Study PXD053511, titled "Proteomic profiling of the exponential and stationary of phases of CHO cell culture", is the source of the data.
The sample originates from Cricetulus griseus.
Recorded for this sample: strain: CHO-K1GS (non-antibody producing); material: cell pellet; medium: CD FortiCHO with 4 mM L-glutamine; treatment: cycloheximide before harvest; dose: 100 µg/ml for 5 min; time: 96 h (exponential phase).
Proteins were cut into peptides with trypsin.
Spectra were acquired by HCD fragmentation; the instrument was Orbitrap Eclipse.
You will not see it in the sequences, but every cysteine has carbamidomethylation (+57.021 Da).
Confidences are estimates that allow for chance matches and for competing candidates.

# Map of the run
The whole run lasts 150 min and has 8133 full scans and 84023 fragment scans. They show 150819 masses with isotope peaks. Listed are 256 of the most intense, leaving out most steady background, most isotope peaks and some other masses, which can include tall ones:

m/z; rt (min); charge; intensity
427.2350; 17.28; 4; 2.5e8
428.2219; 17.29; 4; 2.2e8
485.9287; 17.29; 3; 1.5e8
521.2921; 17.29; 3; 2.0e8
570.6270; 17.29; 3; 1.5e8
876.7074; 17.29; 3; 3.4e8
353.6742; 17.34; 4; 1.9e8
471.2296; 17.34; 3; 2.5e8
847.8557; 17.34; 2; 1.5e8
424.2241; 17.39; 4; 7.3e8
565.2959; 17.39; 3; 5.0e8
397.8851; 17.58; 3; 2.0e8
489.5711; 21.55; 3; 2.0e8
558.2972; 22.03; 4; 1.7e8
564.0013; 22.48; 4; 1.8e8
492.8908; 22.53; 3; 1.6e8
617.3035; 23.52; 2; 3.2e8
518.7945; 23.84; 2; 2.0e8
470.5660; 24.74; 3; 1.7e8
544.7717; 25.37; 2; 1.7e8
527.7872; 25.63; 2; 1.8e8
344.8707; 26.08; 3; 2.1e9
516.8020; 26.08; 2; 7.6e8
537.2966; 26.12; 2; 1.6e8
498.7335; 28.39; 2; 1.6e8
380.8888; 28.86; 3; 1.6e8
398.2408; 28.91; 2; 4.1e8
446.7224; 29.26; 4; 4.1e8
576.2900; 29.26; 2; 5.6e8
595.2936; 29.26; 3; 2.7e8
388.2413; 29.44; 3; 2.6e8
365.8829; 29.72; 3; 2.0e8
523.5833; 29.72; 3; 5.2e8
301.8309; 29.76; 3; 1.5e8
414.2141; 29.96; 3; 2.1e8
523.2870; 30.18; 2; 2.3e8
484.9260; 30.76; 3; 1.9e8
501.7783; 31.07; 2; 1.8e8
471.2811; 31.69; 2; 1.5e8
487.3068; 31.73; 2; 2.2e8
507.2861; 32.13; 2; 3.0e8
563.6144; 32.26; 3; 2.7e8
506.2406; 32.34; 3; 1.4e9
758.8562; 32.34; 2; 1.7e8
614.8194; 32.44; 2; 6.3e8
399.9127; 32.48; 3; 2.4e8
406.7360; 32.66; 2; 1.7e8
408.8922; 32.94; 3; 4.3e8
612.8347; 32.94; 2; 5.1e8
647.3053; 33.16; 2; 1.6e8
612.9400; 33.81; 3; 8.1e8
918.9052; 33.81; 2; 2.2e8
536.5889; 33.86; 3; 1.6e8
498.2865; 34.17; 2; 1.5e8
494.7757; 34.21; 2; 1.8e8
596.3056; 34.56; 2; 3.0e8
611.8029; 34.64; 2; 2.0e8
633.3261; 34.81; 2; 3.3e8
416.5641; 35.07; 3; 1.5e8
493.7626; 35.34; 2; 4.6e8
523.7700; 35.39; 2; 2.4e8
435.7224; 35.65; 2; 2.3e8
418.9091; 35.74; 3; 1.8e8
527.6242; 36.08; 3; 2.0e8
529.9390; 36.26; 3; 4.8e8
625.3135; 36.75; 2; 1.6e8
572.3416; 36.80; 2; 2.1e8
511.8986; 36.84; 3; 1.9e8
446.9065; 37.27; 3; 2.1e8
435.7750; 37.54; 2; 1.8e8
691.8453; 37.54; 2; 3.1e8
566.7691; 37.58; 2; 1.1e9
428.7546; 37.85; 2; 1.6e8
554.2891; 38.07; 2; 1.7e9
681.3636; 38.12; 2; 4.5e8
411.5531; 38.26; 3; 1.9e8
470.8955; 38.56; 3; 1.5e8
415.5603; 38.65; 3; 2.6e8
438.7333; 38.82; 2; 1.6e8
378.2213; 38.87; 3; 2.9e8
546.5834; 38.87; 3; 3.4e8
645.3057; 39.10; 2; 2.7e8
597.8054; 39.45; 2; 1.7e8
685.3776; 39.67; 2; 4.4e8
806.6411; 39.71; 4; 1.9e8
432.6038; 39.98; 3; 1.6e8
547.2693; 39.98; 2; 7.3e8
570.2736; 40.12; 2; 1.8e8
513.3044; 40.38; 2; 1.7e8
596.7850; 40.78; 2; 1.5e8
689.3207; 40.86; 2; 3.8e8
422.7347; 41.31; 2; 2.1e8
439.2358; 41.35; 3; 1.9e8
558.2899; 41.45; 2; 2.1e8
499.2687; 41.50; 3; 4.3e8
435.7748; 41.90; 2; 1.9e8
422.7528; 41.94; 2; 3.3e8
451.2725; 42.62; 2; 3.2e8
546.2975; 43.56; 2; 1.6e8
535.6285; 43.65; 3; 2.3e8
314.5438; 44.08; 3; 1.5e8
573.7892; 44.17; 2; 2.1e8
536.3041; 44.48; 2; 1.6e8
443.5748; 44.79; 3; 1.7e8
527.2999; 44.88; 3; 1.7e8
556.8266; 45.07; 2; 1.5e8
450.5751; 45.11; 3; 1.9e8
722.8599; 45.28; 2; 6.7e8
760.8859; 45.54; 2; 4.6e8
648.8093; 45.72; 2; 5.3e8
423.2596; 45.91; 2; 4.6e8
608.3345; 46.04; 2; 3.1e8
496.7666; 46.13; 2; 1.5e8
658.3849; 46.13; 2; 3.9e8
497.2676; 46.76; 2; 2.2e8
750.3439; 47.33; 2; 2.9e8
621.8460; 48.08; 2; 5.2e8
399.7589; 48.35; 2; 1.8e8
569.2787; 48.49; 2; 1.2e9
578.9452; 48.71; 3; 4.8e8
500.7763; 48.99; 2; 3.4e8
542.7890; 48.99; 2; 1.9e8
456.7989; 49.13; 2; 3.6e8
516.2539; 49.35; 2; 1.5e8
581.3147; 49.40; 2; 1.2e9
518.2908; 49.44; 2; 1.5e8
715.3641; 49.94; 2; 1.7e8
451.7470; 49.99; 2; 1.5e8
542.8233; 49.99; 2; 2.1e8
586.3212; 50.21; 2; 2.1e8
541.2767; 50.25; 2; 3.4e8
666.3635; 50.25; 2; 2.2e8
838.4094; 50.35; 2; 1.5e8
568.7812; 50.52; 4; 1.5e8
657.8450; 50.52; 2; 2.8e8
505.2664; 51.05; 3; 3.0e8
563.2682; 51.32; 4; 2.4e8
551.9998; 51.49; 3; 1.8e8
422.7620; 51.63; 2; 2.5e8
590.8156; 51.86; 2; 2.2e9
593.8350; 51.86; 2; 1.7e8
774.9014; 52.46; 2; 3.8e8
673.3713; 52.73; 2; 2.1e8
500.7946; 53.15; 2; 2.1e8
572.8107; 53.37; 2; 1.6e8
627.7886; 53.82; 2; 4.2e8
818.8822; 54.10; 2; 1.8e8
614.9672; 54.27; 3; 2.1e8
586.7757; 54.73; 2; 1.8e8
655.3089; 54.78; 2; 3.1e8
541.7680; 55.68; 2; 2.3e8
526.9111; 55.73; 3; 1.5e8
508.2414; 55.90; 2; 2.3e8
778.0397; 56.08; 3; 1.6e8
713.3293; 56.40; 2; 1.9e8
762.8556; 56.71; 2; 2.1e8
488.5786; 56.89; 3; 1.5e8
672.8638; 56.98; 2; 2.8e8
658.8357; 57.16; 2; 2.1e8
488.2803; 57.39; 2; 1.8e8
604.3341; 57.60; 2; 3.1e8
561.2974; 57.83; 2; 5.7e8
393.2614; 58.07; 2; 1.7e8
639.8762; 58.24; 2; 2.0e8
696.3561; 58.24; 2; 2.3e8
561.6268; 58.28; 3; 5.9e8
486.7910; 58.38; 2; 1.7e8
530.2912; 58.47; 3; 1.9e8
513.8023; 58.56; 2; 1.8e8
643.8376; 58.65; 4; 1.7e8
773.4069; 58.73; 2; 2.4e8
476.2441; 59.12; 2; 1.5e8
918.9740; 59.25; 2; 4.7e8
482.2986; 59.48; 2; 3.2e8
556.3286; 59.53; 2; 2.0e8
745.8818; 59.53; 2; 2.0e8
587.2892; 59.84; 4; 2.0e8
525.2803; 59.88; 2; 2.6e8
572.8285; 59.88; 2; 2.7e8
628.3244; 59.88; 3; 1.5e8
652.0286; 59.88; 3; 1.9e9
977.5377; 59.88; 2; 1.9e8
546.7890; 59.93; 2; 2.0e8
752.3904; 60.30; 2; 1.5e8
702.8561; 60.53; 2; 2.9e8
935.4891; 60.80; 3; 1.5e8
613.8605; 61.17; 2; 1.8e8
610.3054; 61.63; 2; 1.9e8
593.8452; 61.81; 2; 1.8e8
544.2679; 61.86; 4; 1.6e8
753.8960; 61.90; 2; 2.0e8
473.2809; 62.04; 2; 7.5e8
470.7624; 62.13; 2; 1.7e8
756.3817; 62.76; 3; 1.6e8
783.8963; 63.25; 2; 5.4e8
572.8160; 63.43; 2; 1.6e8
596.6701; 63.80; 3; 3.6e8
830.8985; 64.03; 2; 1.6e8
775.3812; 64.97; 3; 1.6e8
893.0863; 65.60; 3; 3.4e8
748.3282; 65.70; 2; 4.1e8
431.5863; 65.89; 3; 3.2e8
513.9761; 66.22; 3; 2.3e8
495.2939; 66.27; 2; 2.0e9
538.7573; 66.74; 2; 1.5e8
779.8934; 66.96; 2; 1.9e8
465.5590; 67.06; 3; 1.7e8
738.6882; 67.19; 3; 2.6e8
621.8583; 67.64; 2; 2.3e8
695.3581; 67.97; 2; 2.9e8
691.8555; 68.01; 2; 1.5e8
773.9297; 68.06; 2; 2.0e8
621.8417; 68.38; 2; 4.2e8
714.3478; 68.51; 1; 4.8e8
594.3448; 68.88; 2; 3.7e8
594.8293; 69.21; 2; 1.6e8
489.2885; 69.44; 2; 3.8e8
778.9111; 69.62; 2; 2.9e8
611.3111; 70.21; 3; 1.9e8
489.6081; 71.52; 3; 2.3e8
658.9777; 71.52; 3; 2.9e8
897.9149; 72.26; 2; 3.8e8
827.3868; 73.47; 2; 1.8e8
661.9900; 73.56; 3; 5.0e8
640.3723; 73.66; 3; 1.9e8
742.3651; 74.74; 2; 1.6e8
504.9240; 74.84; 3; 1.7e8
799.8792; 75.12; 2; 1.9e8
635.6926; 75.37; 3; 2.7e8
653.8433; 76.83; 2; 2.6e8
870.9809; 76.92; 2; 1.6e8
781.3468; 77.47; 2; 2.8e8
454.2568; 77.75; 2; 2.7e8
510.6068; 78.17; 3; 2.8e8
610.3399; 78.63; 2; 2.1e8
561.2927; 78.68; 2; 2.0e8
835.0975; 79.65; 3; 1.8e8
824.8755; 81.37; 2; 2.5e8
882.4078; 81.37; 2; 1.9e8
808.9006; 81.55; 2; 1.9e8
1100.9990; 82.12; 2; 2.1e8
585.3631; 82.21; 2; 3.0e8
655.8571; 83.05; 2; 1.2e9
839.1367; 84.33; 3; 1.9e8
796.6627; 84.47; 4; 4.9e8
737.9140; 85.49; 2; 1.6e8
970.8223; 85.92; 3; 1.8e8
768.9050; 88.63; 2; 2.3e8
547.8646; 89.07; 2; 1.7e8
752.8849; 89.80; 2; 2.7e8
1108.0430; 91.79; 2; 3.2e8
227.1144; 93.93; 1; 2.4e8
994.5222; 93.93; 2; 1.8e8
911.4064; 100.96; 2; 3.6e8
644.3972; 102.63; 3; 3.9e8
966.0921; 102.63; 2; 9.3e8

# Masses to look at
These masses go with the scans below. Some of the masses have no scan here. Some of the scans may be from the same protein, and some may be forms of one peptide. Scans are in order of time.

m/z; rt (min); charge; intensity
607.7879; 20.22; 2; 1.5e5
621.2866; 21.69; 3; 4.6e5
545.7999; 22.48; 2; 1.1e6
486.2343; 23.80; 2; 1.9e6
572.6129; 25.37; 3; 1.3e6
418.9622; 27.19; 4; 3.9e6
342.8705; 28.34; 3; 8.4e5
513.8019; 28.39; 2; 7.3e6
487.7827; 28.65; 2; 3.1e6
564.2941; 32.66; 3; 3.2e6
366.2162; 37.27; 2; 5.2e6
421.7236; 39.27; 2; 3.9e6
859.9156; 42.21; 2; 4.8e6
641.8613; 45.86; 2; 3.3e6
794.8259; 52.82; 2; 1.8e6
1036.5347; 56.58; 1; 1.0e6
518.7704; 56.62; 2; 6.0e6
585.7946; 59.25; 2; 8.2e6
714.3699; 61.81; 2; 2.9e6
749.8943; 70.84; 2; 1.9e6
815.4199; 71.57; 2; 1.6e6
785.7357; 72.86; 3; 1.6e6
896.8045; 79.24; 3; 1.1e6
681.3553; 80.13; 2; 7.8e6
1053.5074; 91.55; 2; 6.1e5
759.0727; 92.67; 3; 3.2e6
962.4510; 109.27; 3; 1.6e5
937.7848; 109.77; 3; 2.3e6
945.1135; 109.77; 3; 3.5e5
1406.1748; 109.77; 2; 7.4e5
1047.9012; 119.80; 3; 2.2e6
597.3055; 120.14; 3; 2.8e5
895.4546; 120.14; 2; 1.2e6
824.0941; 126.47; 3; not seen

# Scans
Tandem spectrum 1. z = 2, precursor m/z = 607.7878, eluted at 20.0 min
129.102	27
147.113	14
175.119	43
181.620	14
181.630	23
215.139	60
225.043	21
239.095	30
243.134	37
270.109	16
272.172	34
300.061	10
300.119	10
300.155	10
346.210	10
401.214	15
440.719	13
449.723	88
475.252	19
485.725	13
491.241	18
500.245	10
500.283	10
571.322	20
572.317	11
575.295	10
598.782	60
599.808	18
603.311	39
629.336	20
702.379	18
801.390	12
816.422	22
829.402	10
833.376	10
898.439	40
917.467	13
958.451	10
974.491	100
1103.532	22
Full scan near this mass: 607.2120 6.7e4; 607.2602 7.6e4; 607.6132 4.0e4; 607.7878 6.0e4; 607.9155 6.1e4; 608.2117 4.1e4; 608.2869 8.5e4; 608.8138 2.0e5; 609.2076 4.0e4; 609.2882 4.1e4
Rank 1: QQEEEAVEPR (0.99)
From: Phostensin (Ppp1r18, G3HQQ2)
Labelled peaks:
y1	175.12
y2	272.17
EAV internal	300.16
y3	401.21
y4	500.28
y5	571.32
parent-H2O++	598.78
y7	829.40
y8	958.45

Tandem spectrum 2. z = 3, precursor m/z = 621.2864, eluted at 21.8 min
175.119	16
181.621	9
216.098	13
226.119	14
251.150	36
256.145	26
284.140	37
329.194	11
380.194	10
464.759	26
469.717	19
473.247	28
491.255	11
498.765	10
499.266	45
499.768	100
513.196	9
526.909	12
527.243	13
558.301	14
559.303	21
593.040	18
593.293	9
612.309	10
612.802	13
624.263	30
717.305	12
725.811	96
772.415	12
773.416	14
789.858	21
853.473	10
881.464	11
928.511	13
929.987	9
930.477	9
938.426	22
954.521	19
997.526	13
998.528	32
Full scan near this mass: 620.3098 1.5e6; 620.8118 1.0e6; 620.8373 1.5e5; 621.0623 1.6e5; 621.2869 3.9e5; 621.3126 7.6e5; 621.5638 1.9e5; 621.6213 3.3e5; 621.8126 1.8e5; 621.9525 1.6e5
Rank 1: unknown

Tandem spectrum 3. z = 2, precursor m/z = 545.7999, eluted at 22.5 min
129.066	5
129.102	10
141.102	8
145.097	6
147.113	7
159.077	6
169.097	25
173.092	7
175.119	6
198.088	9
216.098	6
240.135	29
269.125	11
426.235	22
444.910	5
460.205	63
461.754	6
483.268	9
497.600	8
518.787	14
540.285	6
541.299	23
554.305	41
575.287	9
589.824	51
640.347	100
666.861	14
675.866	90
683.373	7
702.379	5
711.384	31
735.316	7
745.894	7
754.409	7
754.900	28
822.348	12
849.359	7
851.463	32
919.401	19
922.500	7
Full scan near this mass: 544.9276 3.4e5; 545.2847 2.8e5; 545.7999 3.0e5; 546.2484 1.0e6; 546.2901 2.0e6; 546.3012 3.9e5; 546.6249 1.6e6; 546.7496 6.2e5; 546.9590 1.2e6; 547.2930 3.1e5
Rank 1: PAAPAAAPPAEK (0.99)
From: H1.2 linker histone, cluster member (LOC100752904, G3HDU1)
Labelled peaks:
y1-H2O	129.10
a2	141.10
y1	147.11
b2	169.10
b3	240.14
y9++	426.24
y10++	461.75
y5	541.30
y7	683.37
y8	754.41
y9	851.46
y10	922.50

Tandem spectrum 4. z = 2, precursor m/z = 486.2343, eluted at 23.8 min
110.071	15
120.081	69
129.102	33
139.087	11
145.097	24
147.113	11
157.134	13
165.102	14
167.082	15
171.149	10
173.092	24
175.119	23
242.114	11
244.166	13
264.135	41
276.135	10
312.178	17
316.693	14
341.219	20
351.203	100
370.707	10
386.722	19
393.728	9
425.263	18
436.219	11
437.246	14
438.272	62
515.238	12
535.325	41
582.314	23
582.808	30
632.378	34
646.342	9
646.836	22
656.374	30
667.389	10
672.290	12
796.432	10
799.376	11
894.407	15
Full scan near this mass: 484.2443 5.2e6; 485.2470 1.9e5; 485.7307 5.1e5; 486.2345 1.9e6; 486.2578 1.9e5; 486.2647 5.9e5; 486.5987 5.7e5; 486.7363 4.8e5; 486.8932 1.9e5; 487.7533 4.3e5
Rank 1: no reliable match

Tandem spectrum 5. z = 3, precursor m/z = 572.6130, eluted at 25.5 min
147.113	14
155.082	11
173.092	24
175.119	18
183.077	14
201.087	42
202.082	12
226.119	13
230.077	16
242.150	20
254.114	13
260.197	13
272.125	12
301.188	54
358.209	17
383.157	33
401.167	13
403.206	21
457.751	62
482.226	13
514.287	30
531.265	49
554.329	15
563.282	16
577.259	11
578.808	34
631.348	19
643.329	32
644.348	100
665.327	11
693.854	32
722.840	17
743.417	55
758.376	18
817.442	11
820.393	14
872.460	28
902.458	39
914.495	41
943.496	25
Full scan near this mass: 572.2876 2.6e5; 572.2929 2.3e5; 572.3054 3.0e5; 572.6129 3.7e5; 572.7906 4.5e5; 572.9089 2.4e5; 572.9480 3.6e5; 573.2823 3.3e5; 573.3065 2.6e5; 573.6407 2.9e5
Rank 1: EAETEEAEAQSRPLR (0.90)
From: Phostensin (Ppp1r18, G3HQQ2)
Labelled peaks:
a2	173.09
y1	175.12
b2-H2O	183.08
b2	201.09
AEA-H2O internal	254.11
AEA internal	272.13
EAEA internal	401.17
y9++	514.29
y10++	578.81
y11++	643.33
y12++	693.85
y13++	758.38

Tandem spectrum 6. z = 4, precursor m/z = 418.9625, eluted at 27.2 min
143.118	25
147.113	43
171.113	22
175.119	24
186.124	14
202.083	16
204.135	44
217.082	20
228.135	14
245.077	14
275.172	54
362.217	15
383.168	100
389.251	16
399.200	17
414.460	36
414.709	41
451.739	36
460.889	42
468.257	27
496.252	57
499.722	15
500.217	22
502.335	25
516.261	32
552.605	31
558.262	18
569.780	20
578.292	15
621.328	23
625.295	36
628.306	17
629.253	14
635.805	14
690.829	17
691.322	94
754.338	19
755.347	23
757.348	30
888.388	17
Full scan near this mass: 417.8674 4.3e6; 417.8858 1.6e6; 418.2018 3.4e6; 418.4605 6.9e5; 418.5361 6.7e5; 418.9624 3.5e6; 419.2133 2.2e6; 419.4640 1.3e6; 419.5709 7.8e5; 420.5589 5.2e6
Rank 1: QDRLEELRDQDAGK (0.90)
From: Surfeit locus protein 6 (Surf6, A0A9J7GA44)
Labelled peaks:
y1	147.11
y2-H2O	186.12
y2	204.14
y3	275.17
b3-NH3	383.17
parent-H2O++++	414.46
parent-NH3++++	414.71
y8++	451.74
b4-NH3	496.25
y9++	516.26
b9-NH3++	569.78
b9++	578.29
b5-NH3	625.30
b11-H2O++	690.83
b11-NH3++	691.32
b6-NH3	754.34
b13-NH3++	755.35
Another precursor seems to contribute: VAASNIVQMKDDHDK (4+), giving b2 171.11, y3 399.20, y5 629.25, y6 757.35, y7 888.39

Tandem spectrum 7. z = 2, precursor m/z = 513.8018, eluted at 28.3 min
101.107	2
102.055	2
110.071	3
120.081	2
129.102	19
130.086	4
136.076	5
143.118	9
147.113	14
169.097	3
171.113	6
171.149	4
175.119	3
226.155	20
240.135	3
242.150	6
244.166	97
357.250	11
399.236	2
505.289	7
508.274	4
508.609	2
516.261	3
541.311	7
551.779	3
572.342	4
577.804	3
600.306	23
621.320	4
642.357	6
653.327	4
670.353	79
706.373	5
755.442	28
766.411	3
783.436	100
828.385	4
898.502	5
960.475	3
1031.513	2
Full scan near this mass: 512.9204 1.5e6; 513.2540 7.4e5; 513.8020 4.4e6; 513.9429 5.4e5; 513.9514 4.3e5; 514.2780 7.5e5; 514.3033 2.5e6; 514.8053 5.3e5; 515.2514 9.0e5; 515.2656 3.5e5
Rank 1: RLEAAELPK (0.99)
From: Surfeit locus protein 6 (Surf6, A0A9J7GA44)
Labelled peaks:
imm. K	101.11
imm. E	102.06
y1-H2O	129.10
y1-NH3	130.09
y1	147.11
y2-H2O	226.16
y2	244.17
y3	357.25
b3	399.24
parent-NH3++	505.29
b5	541.31
a6	642.36
b6-NH3	653.33
b6	670.35
a7	755.44
b7-NH3	766.41
b7	783.44

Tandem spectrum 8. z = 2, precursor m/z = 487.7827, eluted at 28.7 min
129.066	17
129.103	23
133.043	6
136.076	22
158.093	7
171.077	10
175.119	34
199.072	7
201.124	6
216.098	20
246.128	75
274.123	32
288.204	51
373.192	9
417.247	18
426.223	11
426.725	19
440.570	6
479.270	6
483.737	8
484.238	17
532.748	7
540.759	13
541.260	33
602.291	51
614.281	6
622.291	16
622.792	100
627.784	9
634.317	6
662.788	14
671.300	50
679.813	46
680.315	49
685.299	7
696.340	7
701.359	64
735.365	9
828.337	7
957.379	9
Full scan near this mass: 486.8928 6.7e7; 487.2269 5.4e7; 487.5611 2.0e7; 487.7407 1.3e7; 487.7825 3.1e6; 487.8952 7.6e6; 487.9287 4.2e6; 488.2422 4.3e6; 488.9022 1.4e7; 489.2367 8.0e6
Rank 1: CIRKEIR (0.50)
From: RNA 3'-terminal phosphate cyclase (LOC100760159, A0A9J7F9S2), if the peptide is right
Labelled peaks:
a1	133.04
y1-NH3	158.09
y1	175.12
a2	246.13
b2	274.12
y2	288.20
y3	417.25
parent-NH3++	479.27

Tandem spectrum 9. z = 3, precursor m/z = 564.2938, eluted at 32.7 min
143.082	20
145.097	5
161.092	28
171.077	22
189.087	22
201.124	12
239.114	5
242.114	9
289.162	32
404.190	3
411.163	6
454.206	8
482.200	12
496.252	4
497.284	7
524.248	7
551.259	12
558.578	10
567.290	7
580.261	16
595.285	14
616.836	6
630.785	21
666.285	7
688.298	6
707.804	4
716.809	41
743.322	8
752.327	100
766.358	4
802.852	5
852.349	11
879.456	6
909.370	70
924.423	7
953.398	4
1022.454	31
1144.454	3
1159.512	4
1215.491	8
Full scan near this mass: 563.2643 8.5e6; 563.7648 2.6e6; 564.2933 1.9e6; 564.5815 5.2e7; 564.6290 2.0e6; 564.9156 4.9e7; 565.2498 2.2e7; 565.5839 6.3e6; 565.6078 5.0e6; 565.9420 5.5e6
Rank 1: DIETPQKPGPPASPEK (0.60)
From: Phostensin (Ppp1r18, G3HQQ2), if the peptide is right
Labelled peaks:
a2	201.12
y12++	616.84
y9	879.46

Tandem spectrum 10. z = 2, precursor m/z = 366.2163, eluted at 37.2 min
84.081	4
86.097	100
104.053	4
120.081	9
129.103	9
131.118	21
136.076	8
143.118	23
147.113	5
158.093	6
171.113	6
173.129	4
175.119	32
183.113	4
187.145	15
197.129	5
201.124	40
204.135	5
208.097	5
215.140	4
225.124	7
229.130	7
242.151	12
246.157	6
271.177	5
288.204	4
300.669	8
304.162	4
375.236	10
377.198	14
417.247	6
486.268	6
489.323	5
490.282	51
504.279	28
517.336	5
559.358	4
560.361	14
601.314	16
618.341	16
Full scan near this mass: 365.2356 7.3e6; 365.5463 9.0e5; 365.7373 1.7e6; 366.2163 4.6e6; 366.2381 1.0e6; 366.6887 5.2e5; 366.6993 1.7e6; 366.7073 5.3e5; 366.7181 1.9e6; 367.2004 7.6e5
Rank 1: LGAIAMR (0.95)
From: Uncharacterized protein (I79_003869, G3H145)
Labelled peaks:
imm. L/I	86.10
imm. M	104.05
a2	143.12
y1-NH3	158.09
b2	171.11
y1	175.12
b3	242.15
y3	377.20
y4	490.28
y6-NH3	601.31
y6	618.34

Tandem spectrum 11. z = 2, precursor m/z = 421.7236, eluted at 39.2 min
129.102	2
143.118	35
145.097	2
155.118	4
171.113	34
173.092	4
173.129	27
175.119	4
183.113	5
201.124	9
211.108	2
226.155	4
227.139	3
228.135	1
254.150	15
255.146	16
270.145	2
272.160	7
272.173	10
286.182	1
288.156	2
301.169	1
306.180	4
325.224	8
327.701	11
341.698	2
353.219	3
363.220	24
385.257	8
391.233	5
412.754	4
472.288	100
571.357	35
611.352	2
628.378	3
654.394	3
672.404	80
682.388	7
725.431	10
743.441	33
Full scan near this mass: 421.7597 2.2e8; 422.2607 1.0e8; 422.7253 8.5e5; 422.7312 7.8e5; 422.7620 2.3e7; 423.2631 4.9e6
Rank 1: [Acetyl]-AAGPISER (0.60); else MTHSLPR via the M+1 peak (0.10)
The fragments do not clearly separate these candidates.
From: Splicing factor 3B subunit 4 (Sf3b4, G3H2U6), if the peptide is right
Labelled peaks (first sequence):
y1	175.12
y5++	301.17

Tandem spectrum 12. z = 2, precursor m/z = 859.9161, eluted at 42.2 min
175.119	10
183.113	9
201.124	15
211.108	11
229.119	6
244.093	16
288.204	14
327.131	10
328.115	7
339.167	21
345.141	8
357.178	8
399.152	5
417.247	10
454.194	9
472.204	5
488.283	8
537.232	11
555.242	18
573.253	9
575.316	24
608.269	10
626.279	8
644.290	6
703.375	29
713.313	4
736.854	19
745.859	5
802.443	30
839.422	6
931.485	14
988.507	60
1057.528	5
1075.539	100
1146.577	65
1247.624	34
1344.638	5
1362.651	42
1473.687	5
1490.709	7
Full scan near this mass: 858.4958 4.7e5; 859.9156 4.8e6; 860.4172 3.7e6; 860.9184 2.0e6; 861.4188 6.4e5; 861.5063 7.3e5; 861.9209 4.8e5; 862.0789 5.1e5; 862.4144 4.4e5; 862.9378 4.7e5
Rank 1: EVQDTASGEVQSAELR (0.99)
From: Phostensin (Ppp1r18, G3HQQ2)
Labelled peaks:
y1	175.12
a2	201.12
b2-H2O	211.11
b2	229.12
QD internal	244.09
y2	288.20
QDT-H2O internal	327.13
b3-H2O	339.17
QDT internal	345.14
b3	357.18
y3	417.25
b4-H2O	454.19
b4	472.20
y4	488.28
b5-H2O	555.24
b5	573.25
y5	575.32
b6-H2O	626.28
b6	644.29
y6	703.38
b7-H2O	713.31
y14-H2O++	736.85
y14++	745.86
y7	802.44
y8	931.49
y9	988.51
y10-H2O	1057.53
y10	1075.54
y11	1146.58
y12	1247.62
y13-H2O	1344.64
y13	1362.65
y14-NH3	1473.69
y14	1490.71

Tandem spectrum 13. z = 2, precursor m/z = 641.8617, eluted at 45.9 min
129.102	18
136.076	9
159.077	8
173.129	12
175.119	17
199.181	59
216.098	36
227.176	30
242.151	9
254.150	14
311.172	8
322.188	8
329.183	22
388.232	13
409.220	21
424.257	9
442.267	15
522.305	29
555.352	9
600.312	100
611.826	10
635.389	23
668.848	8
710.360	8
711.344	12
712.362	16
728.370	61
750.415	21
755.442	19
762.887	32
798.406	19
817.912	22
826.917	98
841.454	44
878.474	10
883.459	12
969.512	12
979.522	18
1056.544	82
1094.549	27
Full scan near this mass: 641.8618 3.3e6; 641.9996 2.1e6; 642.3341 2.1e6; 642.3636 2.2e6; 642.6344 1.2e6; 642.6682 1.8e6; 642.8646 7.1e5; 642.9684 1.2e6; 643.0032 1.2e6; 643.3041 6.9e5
Rank 1: LISQIQPDVNR (0.99)
From: Proliferation-associated SNF2-like protein (Hells, A0A8C2MHP0)
Labelled peaks:
y1	175.12
a2	199.18
SQ internal	216.10
b2	227.18
QI internal	242.15
y3	388.23
b4-H2O	424.26
b4	442.27
b5	555.35
y5	600.31
y6-H2O	710.36
y6-NH3	711.34
y6	728.37
y7	841.45
y8	969.51
y9	1056.54
Another precursor seems to contribute: ASIGATSNKDTQDILYAR (3+), giving b2 159.08, b4 329.18, y3 409.22, y4 522.31, y5 635.39, y6 750.42, y7 878.47, y8 979.52, y9 1094.55

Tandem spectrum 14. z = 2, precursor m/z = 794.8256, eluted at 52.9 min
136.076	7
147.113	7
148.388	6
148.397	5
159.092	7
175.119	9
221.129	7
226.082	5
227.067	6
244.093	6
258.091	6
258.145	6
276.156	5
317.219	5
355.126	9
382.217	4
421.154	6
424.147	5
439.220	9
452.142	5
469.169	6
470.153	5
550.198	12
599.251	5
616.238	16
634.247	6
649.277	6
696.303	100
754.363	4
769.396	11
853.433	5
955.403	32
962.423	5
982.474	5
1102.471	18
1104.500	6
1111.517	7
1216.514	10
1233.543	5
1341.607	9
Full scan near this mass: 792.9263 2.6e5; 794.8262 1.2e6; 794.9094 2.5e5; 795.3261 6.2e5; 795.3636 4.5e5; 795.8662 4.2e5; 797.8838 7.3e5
Rank 1: EDQNFCVPCYEK (0.99)
From: Four and a half LIM domains 2 (Fhl2, G3H5P2)
Labelled peaks:
imm. Y	136.08
y1	147.11
b2-H2O	227.07
DQ internal	244.09
PC internal	258.09
y2-H2O	258.15
y2	276.16
b3-H2O	355.13
PCY internal	421.15
y3	439.22
b4-H2O	469.17
b4-NH3	470.15
PCYE internal	550.20
y4	599.25
b5-H2O	616.24
b5	634.25
y5	696.30
y7	955.40
y8	1102.47
y9	1216.51

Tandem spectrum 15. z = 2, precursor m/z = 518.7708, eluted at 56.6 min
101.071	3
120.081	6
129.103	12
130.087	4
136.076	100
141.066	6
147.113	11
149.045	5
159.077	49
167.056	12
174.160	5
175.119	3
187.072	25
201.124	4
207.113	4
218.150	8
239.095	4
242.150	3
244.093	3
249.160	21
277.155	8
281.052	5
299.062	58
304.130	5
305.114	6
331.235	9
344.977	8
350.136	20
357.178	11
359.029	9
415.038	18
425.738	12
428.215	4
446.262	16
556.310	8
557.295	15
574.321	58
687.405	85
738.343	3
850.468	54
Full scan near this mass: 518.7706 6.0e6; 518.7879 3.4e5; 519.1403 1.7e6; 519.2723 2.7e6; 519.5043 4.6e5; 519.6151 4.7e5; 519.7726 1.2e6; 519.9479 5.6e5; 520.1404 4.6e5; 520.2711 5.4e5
Rank 1: DAYLQDLAK (0.99)
From: Surfeit locus protein 6 (Surf6, A0A9J7GA44)
Labelled peaks:
imm. Q	101.07
y1-H2O	129.10
y1-NH3	130.09
imm. Y	136.08
y1	147.11
a2	159.08
b2	187.07
y2-NH3	201.12
y2	218.15
LQ internal	242.15
QD internal	244.09
YL-CO internal	249.16
YL internal	277.16
y3	331.24
b3	350.14
LQD internal	357.18
y7++	425.74
QDLA internal	428.22
y4	446.26
y5-H2O	556.31
y5-NH3	557.30
y5	574.32
y6	687.41
y7	850.47

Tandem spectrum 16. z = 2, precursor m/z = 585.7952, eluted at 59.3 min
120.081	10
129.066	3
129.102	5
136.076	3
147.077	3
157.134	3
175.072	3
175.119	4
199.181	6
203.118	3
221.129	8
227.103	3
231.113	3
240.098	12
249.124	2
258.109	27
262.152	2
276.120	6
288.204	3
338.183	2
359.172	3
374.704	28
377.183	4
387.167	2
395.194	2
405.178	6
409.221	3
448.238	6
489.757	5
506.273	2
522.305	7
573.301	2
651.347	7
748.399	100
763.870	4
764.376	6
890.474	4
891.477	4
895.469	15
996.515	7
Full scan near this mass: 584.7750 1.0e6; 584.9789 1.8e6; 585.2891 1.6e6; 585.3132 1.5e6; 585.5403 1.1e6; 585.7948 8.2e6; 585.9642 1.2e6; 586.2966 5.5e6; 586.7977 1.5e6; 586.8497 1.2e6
Rank 1: SSTFPELAYR (0.99)
From: Phenylalanine--tRNA ligase beta subunit (Farsb, G3IBQ9)
Labelled peaks:
imm. F	120.08
imm. Y	136.08
a2	147.08
b2	175.07
y1	175.12
TF-CO internal	221.13
PE internal	227.10
TF-H2O internal	231.11
TF internal	249.12
b3-H2O	258.11
b3	276.12
y2	338.18
y6++	374.70
b4-H2O	405.18
y3	409.22
y7++	448.24
y8-H2O++	489.76
y4	522.31
y5	651.35
y6	748.40
y7	895.47
y8	996.52

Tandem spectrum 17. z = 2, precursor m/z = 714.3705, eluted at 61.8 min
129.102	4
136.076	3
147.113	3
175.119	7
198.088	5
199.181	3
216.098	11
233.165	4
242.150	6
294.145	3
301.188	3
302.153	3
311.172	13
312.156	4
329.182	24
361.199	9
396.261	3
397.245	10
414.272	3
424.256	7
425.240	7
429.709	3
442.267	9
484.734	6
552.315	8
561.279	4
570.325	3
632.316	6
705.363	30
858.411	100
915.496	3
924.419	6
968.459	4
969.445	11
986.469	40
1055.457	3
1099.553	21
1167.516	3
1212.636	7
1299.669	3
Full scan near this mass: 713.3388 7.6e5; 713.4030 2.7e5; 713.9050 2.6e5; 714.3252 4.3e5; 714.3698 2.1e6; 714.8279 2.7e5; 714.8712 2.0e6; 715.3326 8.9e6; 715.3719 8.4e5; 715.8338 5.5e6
Rank 1: QSLIQPEAAEWR (0.99)
From: Phostensin (Ppp1r18, G3HQQ2)
Labelled peaks:
y1	175.12
b2-H2O	198.09
b2	216.10
IQ internal	242.15
a3	301.19
b3-H2O	311.17
b3-NH3	312.16
b3	329.18
y2	361.20
a4	414.27
b4-H2O	424.26
b4-NH3	425.24
y7++	429.71
b4	442.27
y8-H2O++	484.73
b5-H2O	552.32
y4	561.28
b5	570.33
y5	632.32
parent-H2O++	705.36
y7	858.41
y8-H2O	968.46
y8-NH3	969.45
y8	986.47
y9	1099.55
y10	1212.64
y11	1299.67

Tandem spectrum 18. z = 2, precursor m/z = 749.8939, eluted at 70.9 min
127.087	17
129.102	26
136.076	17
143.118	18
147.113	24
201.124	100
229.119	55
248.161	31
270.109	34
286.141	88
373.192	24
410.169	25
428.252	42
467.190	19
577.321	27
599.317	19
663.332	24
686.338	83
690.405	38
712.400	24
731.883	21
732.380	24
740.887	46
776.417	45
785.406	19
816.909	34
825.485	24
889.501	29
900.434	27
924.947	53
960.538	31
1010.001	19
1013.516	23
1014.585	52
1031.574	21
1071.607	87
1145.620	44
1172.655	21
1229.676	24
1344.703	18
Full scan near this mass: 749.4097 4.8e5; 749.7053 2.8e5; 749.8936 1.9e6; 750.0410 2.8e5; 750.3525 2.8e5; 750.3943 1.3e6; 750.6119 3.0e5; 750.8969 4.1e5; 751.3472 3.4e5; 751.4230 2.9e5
Rank 1: IMQLLDVPPSEEK (0.99)
From: Phenylalanine--tRNA ligase beta subunit (Farsb, G3IBQ9)
Labelled peaks:
y1-H2O	129.10
y1	147.11
b3	373.19
y6	686.34
parent-H2O++	740.89
y7	785.41
y8	900.43
y9	1013.52
Another precursor seems to contribute: TAICNLILGNPPSK (2+), giving y4 428.25, y6 599.32, y7 712.40, y8 825.49

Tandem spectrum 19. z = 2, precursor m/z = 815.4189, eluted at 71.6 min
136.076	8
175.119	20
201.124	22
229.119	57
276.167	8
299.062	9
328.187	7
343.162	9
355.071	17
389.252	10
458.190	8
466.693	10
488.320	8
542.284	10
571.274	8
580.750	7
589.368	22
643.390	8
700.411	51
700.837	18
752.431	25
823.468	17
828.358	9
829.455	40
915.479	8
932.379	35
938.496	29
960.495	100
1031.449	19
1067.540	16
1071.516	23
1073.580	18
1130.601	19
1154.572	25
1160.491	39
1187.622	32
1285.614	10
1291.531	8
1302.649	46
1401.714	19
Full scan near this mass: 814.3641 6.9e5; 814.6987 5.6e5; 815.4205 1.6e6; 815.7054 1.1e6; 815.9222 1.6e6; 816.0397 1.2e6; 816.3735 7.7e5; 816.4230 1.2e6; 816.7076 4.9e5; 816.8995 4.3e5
Rank 1: VEVDGGIMEGGGQILR (0.99)
From: RNA 3'-terminal phosphate cyclase (LOC100760159, A0A9J7F9S2)
Labelled peaks:
y1	175.12
a2	201.12
b2	229.12
b3	328.19
DGGI internal	343.16
y6	643.39
y7	700.41
y8	829.46
y9	960.50
y10	1073.58
y11	1130.60
y12	1187.62
y13-NH3	1285.61
y13	1302.65
y14	1401.71

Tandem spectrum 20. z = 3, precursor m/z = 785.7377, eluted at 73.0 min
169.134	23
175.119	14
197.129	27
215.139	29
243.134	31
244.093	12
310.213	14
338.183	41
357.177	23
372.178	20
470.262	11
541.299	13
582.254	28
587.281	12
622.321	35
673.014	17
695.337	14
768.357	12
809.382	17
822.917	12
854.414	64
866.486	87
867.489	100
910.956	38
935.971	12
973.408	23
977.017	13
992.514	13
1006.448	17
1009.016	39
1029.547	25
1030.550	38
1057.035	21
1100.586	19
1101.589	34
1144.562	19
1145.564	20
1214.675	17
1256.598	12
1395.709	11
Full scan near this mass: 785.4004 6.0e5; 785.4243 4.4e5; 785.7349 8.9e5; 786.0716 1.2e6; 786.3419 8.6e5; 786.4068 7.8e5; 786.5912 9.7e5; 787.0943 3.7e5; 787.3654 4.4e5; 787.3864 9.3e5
Rank 1: unknown

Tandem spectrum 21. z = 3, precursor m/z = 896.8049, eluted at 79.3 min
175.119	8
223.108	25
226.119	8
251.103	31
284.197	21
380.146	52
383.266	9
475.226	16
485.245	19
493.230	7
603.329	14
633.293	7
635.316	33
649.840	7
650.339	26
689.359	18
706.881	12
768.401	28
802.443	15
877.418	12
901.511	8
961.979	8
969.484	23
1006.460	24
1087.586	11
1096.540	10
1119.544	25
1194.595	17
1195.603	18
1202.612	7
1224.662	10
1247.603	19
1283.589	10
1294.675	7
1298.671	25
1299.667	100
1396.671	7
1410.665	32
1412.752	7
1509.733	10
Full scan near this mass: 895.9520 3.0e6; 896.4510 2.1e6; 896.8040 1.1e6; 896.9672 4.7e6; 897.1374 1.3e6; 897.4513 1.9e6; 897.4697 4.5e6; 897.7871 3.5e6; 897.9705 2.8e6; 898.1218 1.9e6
Rank 1: TPTPAPLSPPPPAPTAPQPPGDPLMSR via the M+1 peak (0.60)
From: Phostensin (Ppp1r18, G3HQQ2), if the peptide is right
Labelled peaks:
y1	175.12
y9++	485.25
y5	603.33
y9	969.48
y11	1194.60
y11 iso1	1195.60
b13	1224.66

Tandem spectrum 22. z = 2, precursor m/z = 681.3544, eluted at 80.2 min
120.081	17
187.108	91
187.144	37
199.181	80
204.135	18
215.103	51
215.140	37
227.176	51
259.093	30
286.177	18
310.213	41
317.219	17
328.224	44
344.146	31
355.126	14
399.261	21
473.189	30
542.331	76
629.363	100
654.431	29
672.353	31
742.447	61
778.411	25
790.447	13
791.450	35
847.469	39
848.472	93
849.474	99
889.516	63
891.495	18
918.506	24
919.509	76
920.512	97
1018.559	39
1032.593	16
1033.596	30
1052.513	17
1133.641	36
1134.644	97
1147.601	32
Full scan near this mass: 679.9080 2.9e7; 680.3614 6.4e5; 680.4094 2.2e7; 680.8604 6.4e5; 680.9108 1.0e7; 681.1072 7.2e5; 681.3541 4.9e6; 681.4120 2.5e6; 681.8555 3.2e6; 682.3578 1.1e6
Rank 1: DVEEFLSPQLGK (0.99)
From: Large ribosomal subunit protein mL49 (Mrpl49, A0A3L7HXL5)
Labelled peaks:
imm. F	120.08
a2	187.11
y2	204.14
b2	215.10
y3	317.22
b3	344.15
b4	473.19
y5	542.33
y6	629.36
parent-H2O++	672.35
y7	742.45
y8	889.52
y9	1018.56
y10	1147.60
Another precursor seems to contribute: IITLAGPTNAIFK (2+), giving b2 227.18, b3 328.22, y7 790.45, y8 847.47, y9 918.51

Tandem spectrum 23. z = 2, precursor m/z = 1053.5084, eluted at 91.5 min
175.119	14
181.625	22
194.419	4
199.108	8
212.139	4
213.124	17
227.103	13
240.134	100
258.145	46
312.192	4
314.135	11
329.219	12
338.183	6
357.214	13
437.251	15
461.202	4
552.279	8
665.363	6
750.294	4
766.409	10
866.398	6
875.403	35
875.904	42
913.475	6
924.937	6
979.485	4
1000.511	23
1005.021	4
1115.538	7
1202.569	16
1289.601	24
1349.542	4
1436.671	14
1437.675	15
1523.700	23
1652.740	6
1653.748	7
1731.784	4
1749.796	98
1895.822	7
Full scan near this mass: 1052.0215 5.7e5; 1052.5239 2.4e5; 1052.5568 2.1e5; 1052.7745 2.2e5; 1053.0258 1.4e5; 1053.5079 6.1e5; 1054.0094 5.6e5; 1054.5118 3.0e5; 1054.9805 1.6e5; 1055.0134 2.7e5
Rank 1: GTVVPESFSSDSFTLDVYR (0.99)
From: UDP-N-acetylglucosamine transferase subunit ALG13 (Alg13, A0A9J7KDB4)
Labelled peaks:
y1	175.12
PE-CO internal	199.11
PE internal	227.10
b3-H2O	240.13
b3	258.15
PES internal	314.14
a4	329.22
y2	338.18
b4	357.21
y3	437.25
PESF internal	461.20
y4	552.28
y5	665.36
y6	766.41
y15-H2O++	866.40
y15++	875.40
y15++ iso1	875.90
y7	913.48
y16++	924.94
y8	1000.51
y9	1115.54
y10	1202.57
y11	1289.60
y12	1436.67
y12 iso1	1437.68
y13	1523.70
y14	1652.74
y14 iso1	1653.75
y15-H2O	1731.78
y15	1749.80

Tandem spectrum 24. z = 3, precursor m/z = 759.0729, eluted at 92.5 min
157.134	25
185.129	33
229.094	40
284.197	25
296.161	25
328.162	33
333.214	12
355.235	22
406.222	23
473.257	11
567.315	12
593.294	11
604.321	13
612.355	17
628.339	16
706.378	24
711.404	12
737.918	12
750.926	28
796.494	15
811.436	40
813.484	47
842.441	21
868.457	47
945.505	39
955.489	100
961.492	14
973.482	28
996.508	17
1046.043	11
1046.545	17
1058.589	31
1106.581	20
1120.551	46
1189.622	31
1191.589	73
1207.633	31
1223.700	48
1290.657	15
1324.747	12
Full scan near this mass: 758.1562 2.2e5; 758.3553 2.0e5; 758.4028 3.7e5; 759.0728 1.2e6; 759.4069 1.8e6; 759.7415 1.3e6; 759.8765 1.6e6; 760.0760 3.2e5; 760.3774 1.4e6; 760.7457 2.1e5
Rank 1: ALVAIGTHDLDTLSGPFTFTAK (0.90)
From: Phenylalanine--tRNA ligase beta subunit (Farsb, G3IBQ9)
Labelled peaks:
a2	157.13
b2	185.13
b3	284.20
b4	355.24
y7++	406.22
y5	567.32
b12++	604.32
y7	811.44
y8	868.46
y9	955.49
y19++	996.51
y20++	1046.04
y20++ iso1	1046.55
b11	1106.58
b12-H2O	1189.62
b12	1207.63
Another precursor seems to contribute: NNVAFMSYFLQGK (2+), giving b2 229.09, b3 328.16, y7 842.44, y8 973.48, y9 1120.55, y10 1191.59, y11 1290.66

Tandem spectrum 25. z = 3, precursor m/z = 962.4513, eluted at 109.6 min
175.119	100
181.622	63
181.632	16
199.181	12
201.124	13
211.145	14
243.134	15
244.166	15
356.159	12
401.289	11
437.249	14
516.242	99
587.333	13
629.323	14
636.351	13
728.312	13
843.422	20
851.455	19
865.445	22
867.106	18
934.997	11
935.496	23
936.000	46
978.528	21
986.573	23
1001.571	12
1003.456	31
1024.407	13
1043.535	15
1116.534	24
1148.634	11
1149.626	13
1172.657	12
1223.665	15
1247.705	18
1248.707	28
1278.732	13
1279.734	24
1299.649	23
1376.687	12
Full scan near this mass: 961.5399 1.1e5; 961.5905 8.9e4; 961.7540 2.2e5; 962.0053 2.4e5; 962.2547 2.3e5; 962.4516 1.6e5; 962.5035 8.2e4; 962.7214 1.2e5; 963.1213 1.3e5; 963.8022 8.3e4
Rank 1: INSTAPFEEQDNYFLLCDVLPEDR (0.90)
From: Zinc finger protein 277 (Znf277, A0A8C2MZG3)
Labelled peaks:
y1	175.12
y4	516.24
y5	629.32
y7	843.42
y8	1003.46
y9	1116.53
y11	1376.69

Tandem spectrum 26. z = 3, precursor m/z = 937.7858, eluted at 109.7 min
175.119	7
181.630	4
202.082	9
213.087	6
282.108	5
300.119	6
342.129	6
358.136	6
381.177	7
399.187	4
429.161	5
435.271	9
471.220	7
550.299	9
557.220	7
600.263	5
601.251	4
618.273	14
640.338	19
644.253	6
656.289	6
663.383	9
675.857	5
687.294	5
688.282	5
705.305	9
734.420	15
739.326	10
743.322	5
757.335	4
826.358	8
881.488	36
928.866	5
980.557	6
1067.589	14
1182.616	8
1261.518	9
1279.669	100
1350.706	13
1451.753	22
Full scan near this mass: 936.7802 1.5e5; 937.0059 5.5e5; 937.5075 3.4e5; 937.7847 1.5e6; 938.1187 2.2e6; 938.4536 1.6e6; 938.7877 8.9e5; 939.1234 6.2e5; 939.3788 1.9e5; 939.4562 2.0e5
Rank 1: NSSSLESPEDSQVTAPDSVFALDFLR (0.99)
From: Surfeit locus protein 6 (Surf6, A0A9J7GA44)
Labelled peaks:
y1	175.12
b2	202.08
PD internal	213.09
PDS-H2O internal	282.11
PDS internal	300.12
PED internal	342.13
b4-H2O	358.14
PDSV internal	399.19
SPED internal	429.16
y3	435.27
b5-H2O	471.22
y4	550.30
PEDSQ internal	557.22
b6-H2O	600.26
b6-NH3	601.25
b6	618.27
y11++	640.34
PEDSQV internal	656.29
y5	663.38
y12++	675.86
b7-H2O	687.29
b7-NH3	688.28
b7	705.31
y6	734.42
y7	881.49
y8	980.56
y9	1067.59
y10	1182.62
b12	1261.52
y11	1279.67
y12	1350.71
y13	1451.75

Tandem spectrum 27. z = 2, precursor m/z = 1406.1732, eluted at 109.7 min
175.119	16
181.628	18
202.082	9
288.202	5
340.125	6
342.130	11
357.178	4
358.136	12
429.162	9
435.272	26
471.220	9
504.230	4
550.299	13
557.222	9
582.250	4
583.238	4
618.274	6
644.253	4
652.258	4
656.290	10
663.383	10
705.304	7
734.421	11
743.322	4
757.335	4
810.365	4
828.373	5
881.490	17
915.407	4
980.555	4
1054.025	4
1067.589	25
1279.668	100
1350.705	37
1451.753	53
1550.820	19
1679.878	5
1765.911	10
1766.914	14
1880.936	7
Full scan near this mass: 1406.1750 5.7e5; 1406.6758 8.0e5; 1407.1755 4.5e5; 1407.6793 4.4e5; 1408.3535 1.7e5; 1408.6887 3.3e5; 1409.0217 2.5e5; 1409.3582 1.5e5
Same neutral mass as scan 26, in a different charge state and at about the same time. Recurring here: that scan's y5, y6, y7, y8, y9, y11, y12 and y13.
Rank 1: NSSSLESPEDSQVTAPDSVFALDFLR (0.99)
From: Surfeit locus protein 6 (Surf6, A0A9J7GA44)
Labelled peaks:
y1	175.12
b2	202.08
y2	288.20
PED internal	342.13
b4-H2O	358.14
SPED internal	429.16
y3	435.27
b5-H2O	471.22
y4	550.30
PEDSQ internal	557.22
b6	618.27
PEDSQV internal	656.29
y5	663.38
b7	705.30
y6	734.42
y7	881.49
y8	980.56
y19++	1054.03
y9	1067.59
y11	1279.67
y12	1350.71
y13	1451.75
y14	1550.82
y16	1765.91
y16 iso1	1766.91
y17	1880.94

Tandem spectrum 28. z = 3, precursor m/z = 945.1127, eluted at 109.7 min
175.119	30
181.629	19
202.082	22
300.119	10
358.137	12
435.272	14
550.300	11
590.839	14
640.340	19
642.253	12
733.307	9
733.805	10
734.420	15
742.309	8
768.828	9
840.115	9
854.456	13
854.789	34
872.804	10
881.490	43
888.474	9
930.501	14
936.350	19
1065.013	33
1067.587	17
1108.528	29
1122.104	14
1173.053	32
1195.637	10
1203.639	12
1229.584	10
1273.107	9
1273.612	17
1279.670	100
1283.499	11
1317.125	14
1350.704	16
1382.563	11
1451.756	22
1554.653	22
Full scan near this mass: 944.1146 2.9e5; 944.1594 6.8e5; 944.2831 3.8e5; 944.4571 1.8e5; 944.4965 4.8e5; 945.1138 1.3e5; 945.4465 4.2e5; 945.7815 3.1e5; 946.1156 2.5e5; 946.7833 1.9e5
Relative to scan 26, this peptide measures about 21.98 Da heavier. Shared peaks include scan 26's y4, y6, y7, y9, y11, y11++, y12 and y13. Shifted by that mass: scan 26's b12 to 1283.50.
Rank 1: NSSSLESPEDSQVTAPDSVFALDFLR, carrying a sodium ion in place of a proton (+21.982 Da) at an undetermined site (0.90)
From: Surfeit locus protein 6 (Surf6, A0A9J7GA44)
Labelled peaks:
y1	175.12
b2	202.08
PDS internal	300.12
b4-H2O	358.14
y3	435.27
y4	550.30
y11++	640.34
y6	734.42
y7	881.49
b9-NH3	936.35
y19++	1065.01
y9	1067.59
y20++	1108.53
y21++	1173.05
y22++	1229.58
y23++	1273.11
y23++ iso1	1273.61
y11	1279.67
b12	1283.50
y12	1350.70
b13	1382.56
y13	1451.76
b15	1554.65

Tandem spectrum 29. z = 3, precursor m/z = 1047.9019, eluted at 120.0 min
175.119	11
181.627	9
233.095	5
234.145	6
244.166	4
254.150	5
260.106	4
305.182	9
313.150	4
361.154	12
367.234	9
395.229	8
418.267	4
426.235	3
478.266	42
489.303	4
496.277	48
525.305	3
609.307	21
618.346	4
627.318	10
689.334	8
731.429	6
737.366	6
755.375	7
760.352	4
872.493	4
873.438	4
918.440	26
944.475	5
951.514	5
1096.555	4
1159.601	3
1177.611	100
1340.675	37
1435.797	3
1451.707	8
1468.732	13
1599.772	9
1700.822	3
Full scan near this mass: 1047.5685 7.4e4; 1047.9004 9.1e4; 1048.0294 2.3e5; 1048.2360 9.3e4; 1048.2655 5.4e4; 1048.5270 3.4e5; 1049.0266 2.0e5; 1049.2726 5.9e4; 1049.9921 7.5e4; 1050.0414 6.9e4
Rank 1: unidentified

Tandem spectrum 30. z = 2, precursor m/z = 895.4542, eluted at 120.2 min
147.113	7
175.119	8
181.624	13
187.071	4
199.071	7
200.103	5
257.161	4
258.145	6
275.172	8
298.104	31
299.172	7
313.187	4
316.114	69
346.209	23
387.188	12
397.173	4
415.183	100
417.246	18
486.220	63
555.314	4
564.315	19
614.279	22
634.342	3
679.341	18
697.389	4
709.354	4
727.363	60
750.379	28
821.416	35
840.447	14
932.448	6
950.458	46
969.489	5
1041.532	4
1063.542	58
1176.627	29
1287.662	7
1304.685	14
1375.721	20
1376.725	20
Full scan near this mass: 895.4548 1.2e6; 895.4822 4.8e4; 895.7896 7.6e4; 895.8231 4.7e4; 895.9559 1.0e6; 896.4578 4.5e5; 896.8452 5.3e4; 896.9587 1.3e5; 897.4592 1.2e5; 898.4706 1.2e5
Rank 1: [Acetyl]-GSEVAQLLEAADFAAQK (0.99)
From: Guanosine-3',5'-bis(diphosphate) 3'-pyrophosphohydrolase MESH1 (Hddc3, G3IG19)
Labelled peaks:
y1	147.11
b2	187.07
AQ internal	200.10
y2-H2O	257.16
y2-NH3	258.15
y2	275.17
b3-H2O	298.10
VAQ internal	299.17
AQL internal	313.19
b3	316.11
y3	346.21
a4	387.19
b4-H2O	397.17
b4	415.18
y4	417.25
b5	486.22
y5	564.32
b6	614.28
y6	679.34
b7-H2O	709.35
b7	727.36
y7	750.38
y8	821.42
b8	840.45
y9-H2O	932.45
y9	950.46
b9	969.49
y10	1063.54
y11	1176.63
y12-NH3	1287.66
y12	1304.69
y13	1375.72
y13 iso1	1376.73

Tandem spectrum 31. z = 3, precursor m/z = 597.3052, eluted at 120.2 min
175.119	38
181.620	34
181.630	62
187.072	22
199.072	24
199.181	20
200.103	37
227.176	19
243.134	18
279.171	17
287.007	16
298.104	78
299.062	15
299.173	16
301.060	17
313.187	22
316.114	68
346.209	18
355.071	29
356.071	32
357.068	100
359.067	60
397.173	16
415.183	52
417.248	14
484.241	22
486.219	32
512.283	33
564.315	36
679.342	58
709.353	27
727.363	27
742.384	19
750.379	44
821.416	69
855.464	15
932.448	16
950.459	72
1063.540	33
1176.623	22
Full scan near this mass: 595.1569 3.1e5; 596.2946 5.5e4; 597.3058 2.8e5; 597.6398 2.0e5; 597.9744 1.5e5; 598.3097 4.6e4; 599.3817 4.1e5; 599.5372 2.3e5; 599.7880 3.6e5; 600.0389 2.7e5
The same neutral mass as scan 30, in a different charge state and at about the same time. Recurring here: that scan's y4, y5, y6, y7, y8, y9, y10 and y11.
Rank 1: [Acetyl]-GSEVAQLLEAADFAAQK (0.99)
From: Guanosine-3',5'-bis(diphosphate) 3'-pyrophosphohydrolase MESH1 (Hddc3, G3IG19)
Labelled peaks:
b2	187.07
LL-CO internal	199.18
AQ internal	200.10
LL internal	227.18
LE internal	243.13
b3-H2O	298.10
VAQ internal	299.17
AQL internal	313.19
b3	316.11
y3	346.21
b4-H2O	397.17
b4	415.18
y4	417.25
b5	486.22
y5	564.32
y6	679.34
b7-H2O	709.35
b7	727.36
y7	750.38
y8	821.42
y9-H2O	932.45
y9	950.46
y10	1063.54
y11	1176.62

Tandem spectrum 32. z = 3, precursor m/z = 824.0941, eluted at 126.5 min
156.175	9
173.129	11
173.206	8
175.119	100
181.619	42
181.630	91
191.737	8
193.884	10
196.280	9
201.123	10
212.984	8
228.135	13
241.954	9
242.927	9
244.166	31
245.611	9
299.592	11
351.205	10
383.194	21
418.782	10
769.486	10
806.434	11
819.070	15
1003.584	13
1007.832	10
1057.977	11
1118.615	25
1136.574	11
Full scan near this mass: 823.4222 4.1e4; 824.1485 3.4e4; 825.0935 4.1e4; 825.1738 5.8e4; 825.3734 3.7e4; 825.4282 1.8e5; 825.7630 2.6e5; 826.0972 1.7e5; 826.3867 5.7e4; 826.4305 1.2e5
Rank 1: none found

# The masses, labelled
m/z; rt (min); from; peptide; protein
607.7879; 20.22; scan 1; QQEEEAVEPR; Ppp1r18
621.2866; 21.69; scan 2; not assigned; -
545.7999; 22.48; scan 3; PAAPAAAPPAEK; H1.2 linker histone, cluster member (G3HDU1)
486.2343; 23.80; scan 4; not assigned; -
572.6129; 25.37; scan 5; EAETEEAEAQSRPLR; Ppp1r18
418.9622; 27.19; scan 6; QDRLEELRDQDAGK; Surf6
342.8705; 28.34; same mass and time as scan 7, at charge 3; RLEAAELPK; Surf6
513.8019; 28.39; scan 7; RLEAAELPK; Surf6
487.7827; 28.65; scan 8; CIRKEIR (uncertain); RNA 3'-terminal phosphate cyclase (A0A9J7F9S2), if the peptide is right
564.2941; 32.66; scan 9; DIETPQKPGPPASPEK (uncertain); Ppp1r18, if the peptide is right
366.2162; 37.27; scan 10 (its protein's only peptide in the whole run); LGAIAMR; Uncharacterized protein (G3H145) (rests on one peptide)
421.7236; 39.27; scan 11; [Acetyl]-AAGPISER (uncertain); Sf3b4, if the peptide is right
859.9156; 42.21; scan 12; EVQDTASGEVQSAELR; Ppp1r18
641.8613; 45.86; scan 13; LISQIQPDVNR; Hells
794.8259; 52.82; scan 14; EDQNFCVPCYEK; Fhl2
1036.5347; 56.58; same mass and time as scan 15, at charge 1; DAYLQDLAK; Surf6
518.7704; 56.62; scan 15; DAYLQDLAK; Surf6
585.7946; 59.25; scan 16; SSTFPELAYR; Farsb
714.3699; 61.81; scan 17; QSLIQPEAAEWR; Ppp1r18
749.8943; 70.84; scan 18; IMQLLDVPPSEEK; Farsb
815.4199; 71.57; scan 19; VEVDGGIMEGGGQILR; RNA 3'-terminal phosphate cyclase (A0A9J7F9S2)
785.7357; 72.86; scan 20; not assigned; -
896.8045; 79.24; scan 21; TPTPAPLSPPPPAPTAPQPPGDPLMSR via the M+1 peak (uncertain); Ppp1r18, if the peptide is right
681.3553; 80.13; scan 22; DVEEFLSPQLGK; Mrpl49
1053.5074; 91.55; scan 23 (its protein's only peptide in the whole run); GTVVPESFSSDSFTLDVYR; Alg13 (rests on one peptide)
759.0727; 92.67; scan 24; ALVAIGTHDLDTLSGPFTFTAK; Farsb
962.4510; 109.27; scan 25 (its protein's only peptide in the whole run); INSTAPFEEQDNYFLLCDVLPEDR; Znf277 (rests on one peptide)
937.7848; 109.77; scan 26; NSSSLESPEDSQVTAPDSVFALDFLR; Surf6
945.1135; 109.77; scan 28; NSSSLESPEDSQVTAPDSVFALDFLR, carrying a sodium ion in place of a proton (+21.982 Da) at an undetermined site; Surf6
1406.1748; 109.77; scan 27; NSSSLESPEDSQVTAPDSVFALDFLR; Surf6
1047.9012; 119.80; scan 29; not assigned; -
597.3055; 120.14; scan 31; [Acetyl]-GSEVAQLLEAADFAAQK; Hddc3
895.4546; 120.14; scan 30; [Acetyl]-GSEVAQLLEAADFAAQK; Hddc3
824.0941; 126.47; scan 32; not assigned; -

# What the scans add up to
- Scans 1, 5, 12 and 17: 4 peptides of Phostensin (Ppp1r18, G3HQQ2). These scans cover residues 251-262, 297-312, 372-386 and 412-421 of its 611 residues. Scans 9 and 21 may belong here too.
- Scans 6, 7, 15, 26, 27 and 28: 4 peptides of Surfeit locus protein 6 (Surf6, A0A9J7GA44). These scans cover residues 8-16, 37-45, 89-114 and 239-252 of its 353 residues.
- Scans 16, 18 and 24: 3 peptides of Phenylalanine--tRNA ligase beta subunit (Farsb, G3IBQ9). These scans cover residues 155-176, 296-305 and 518-530 of its 589 residues.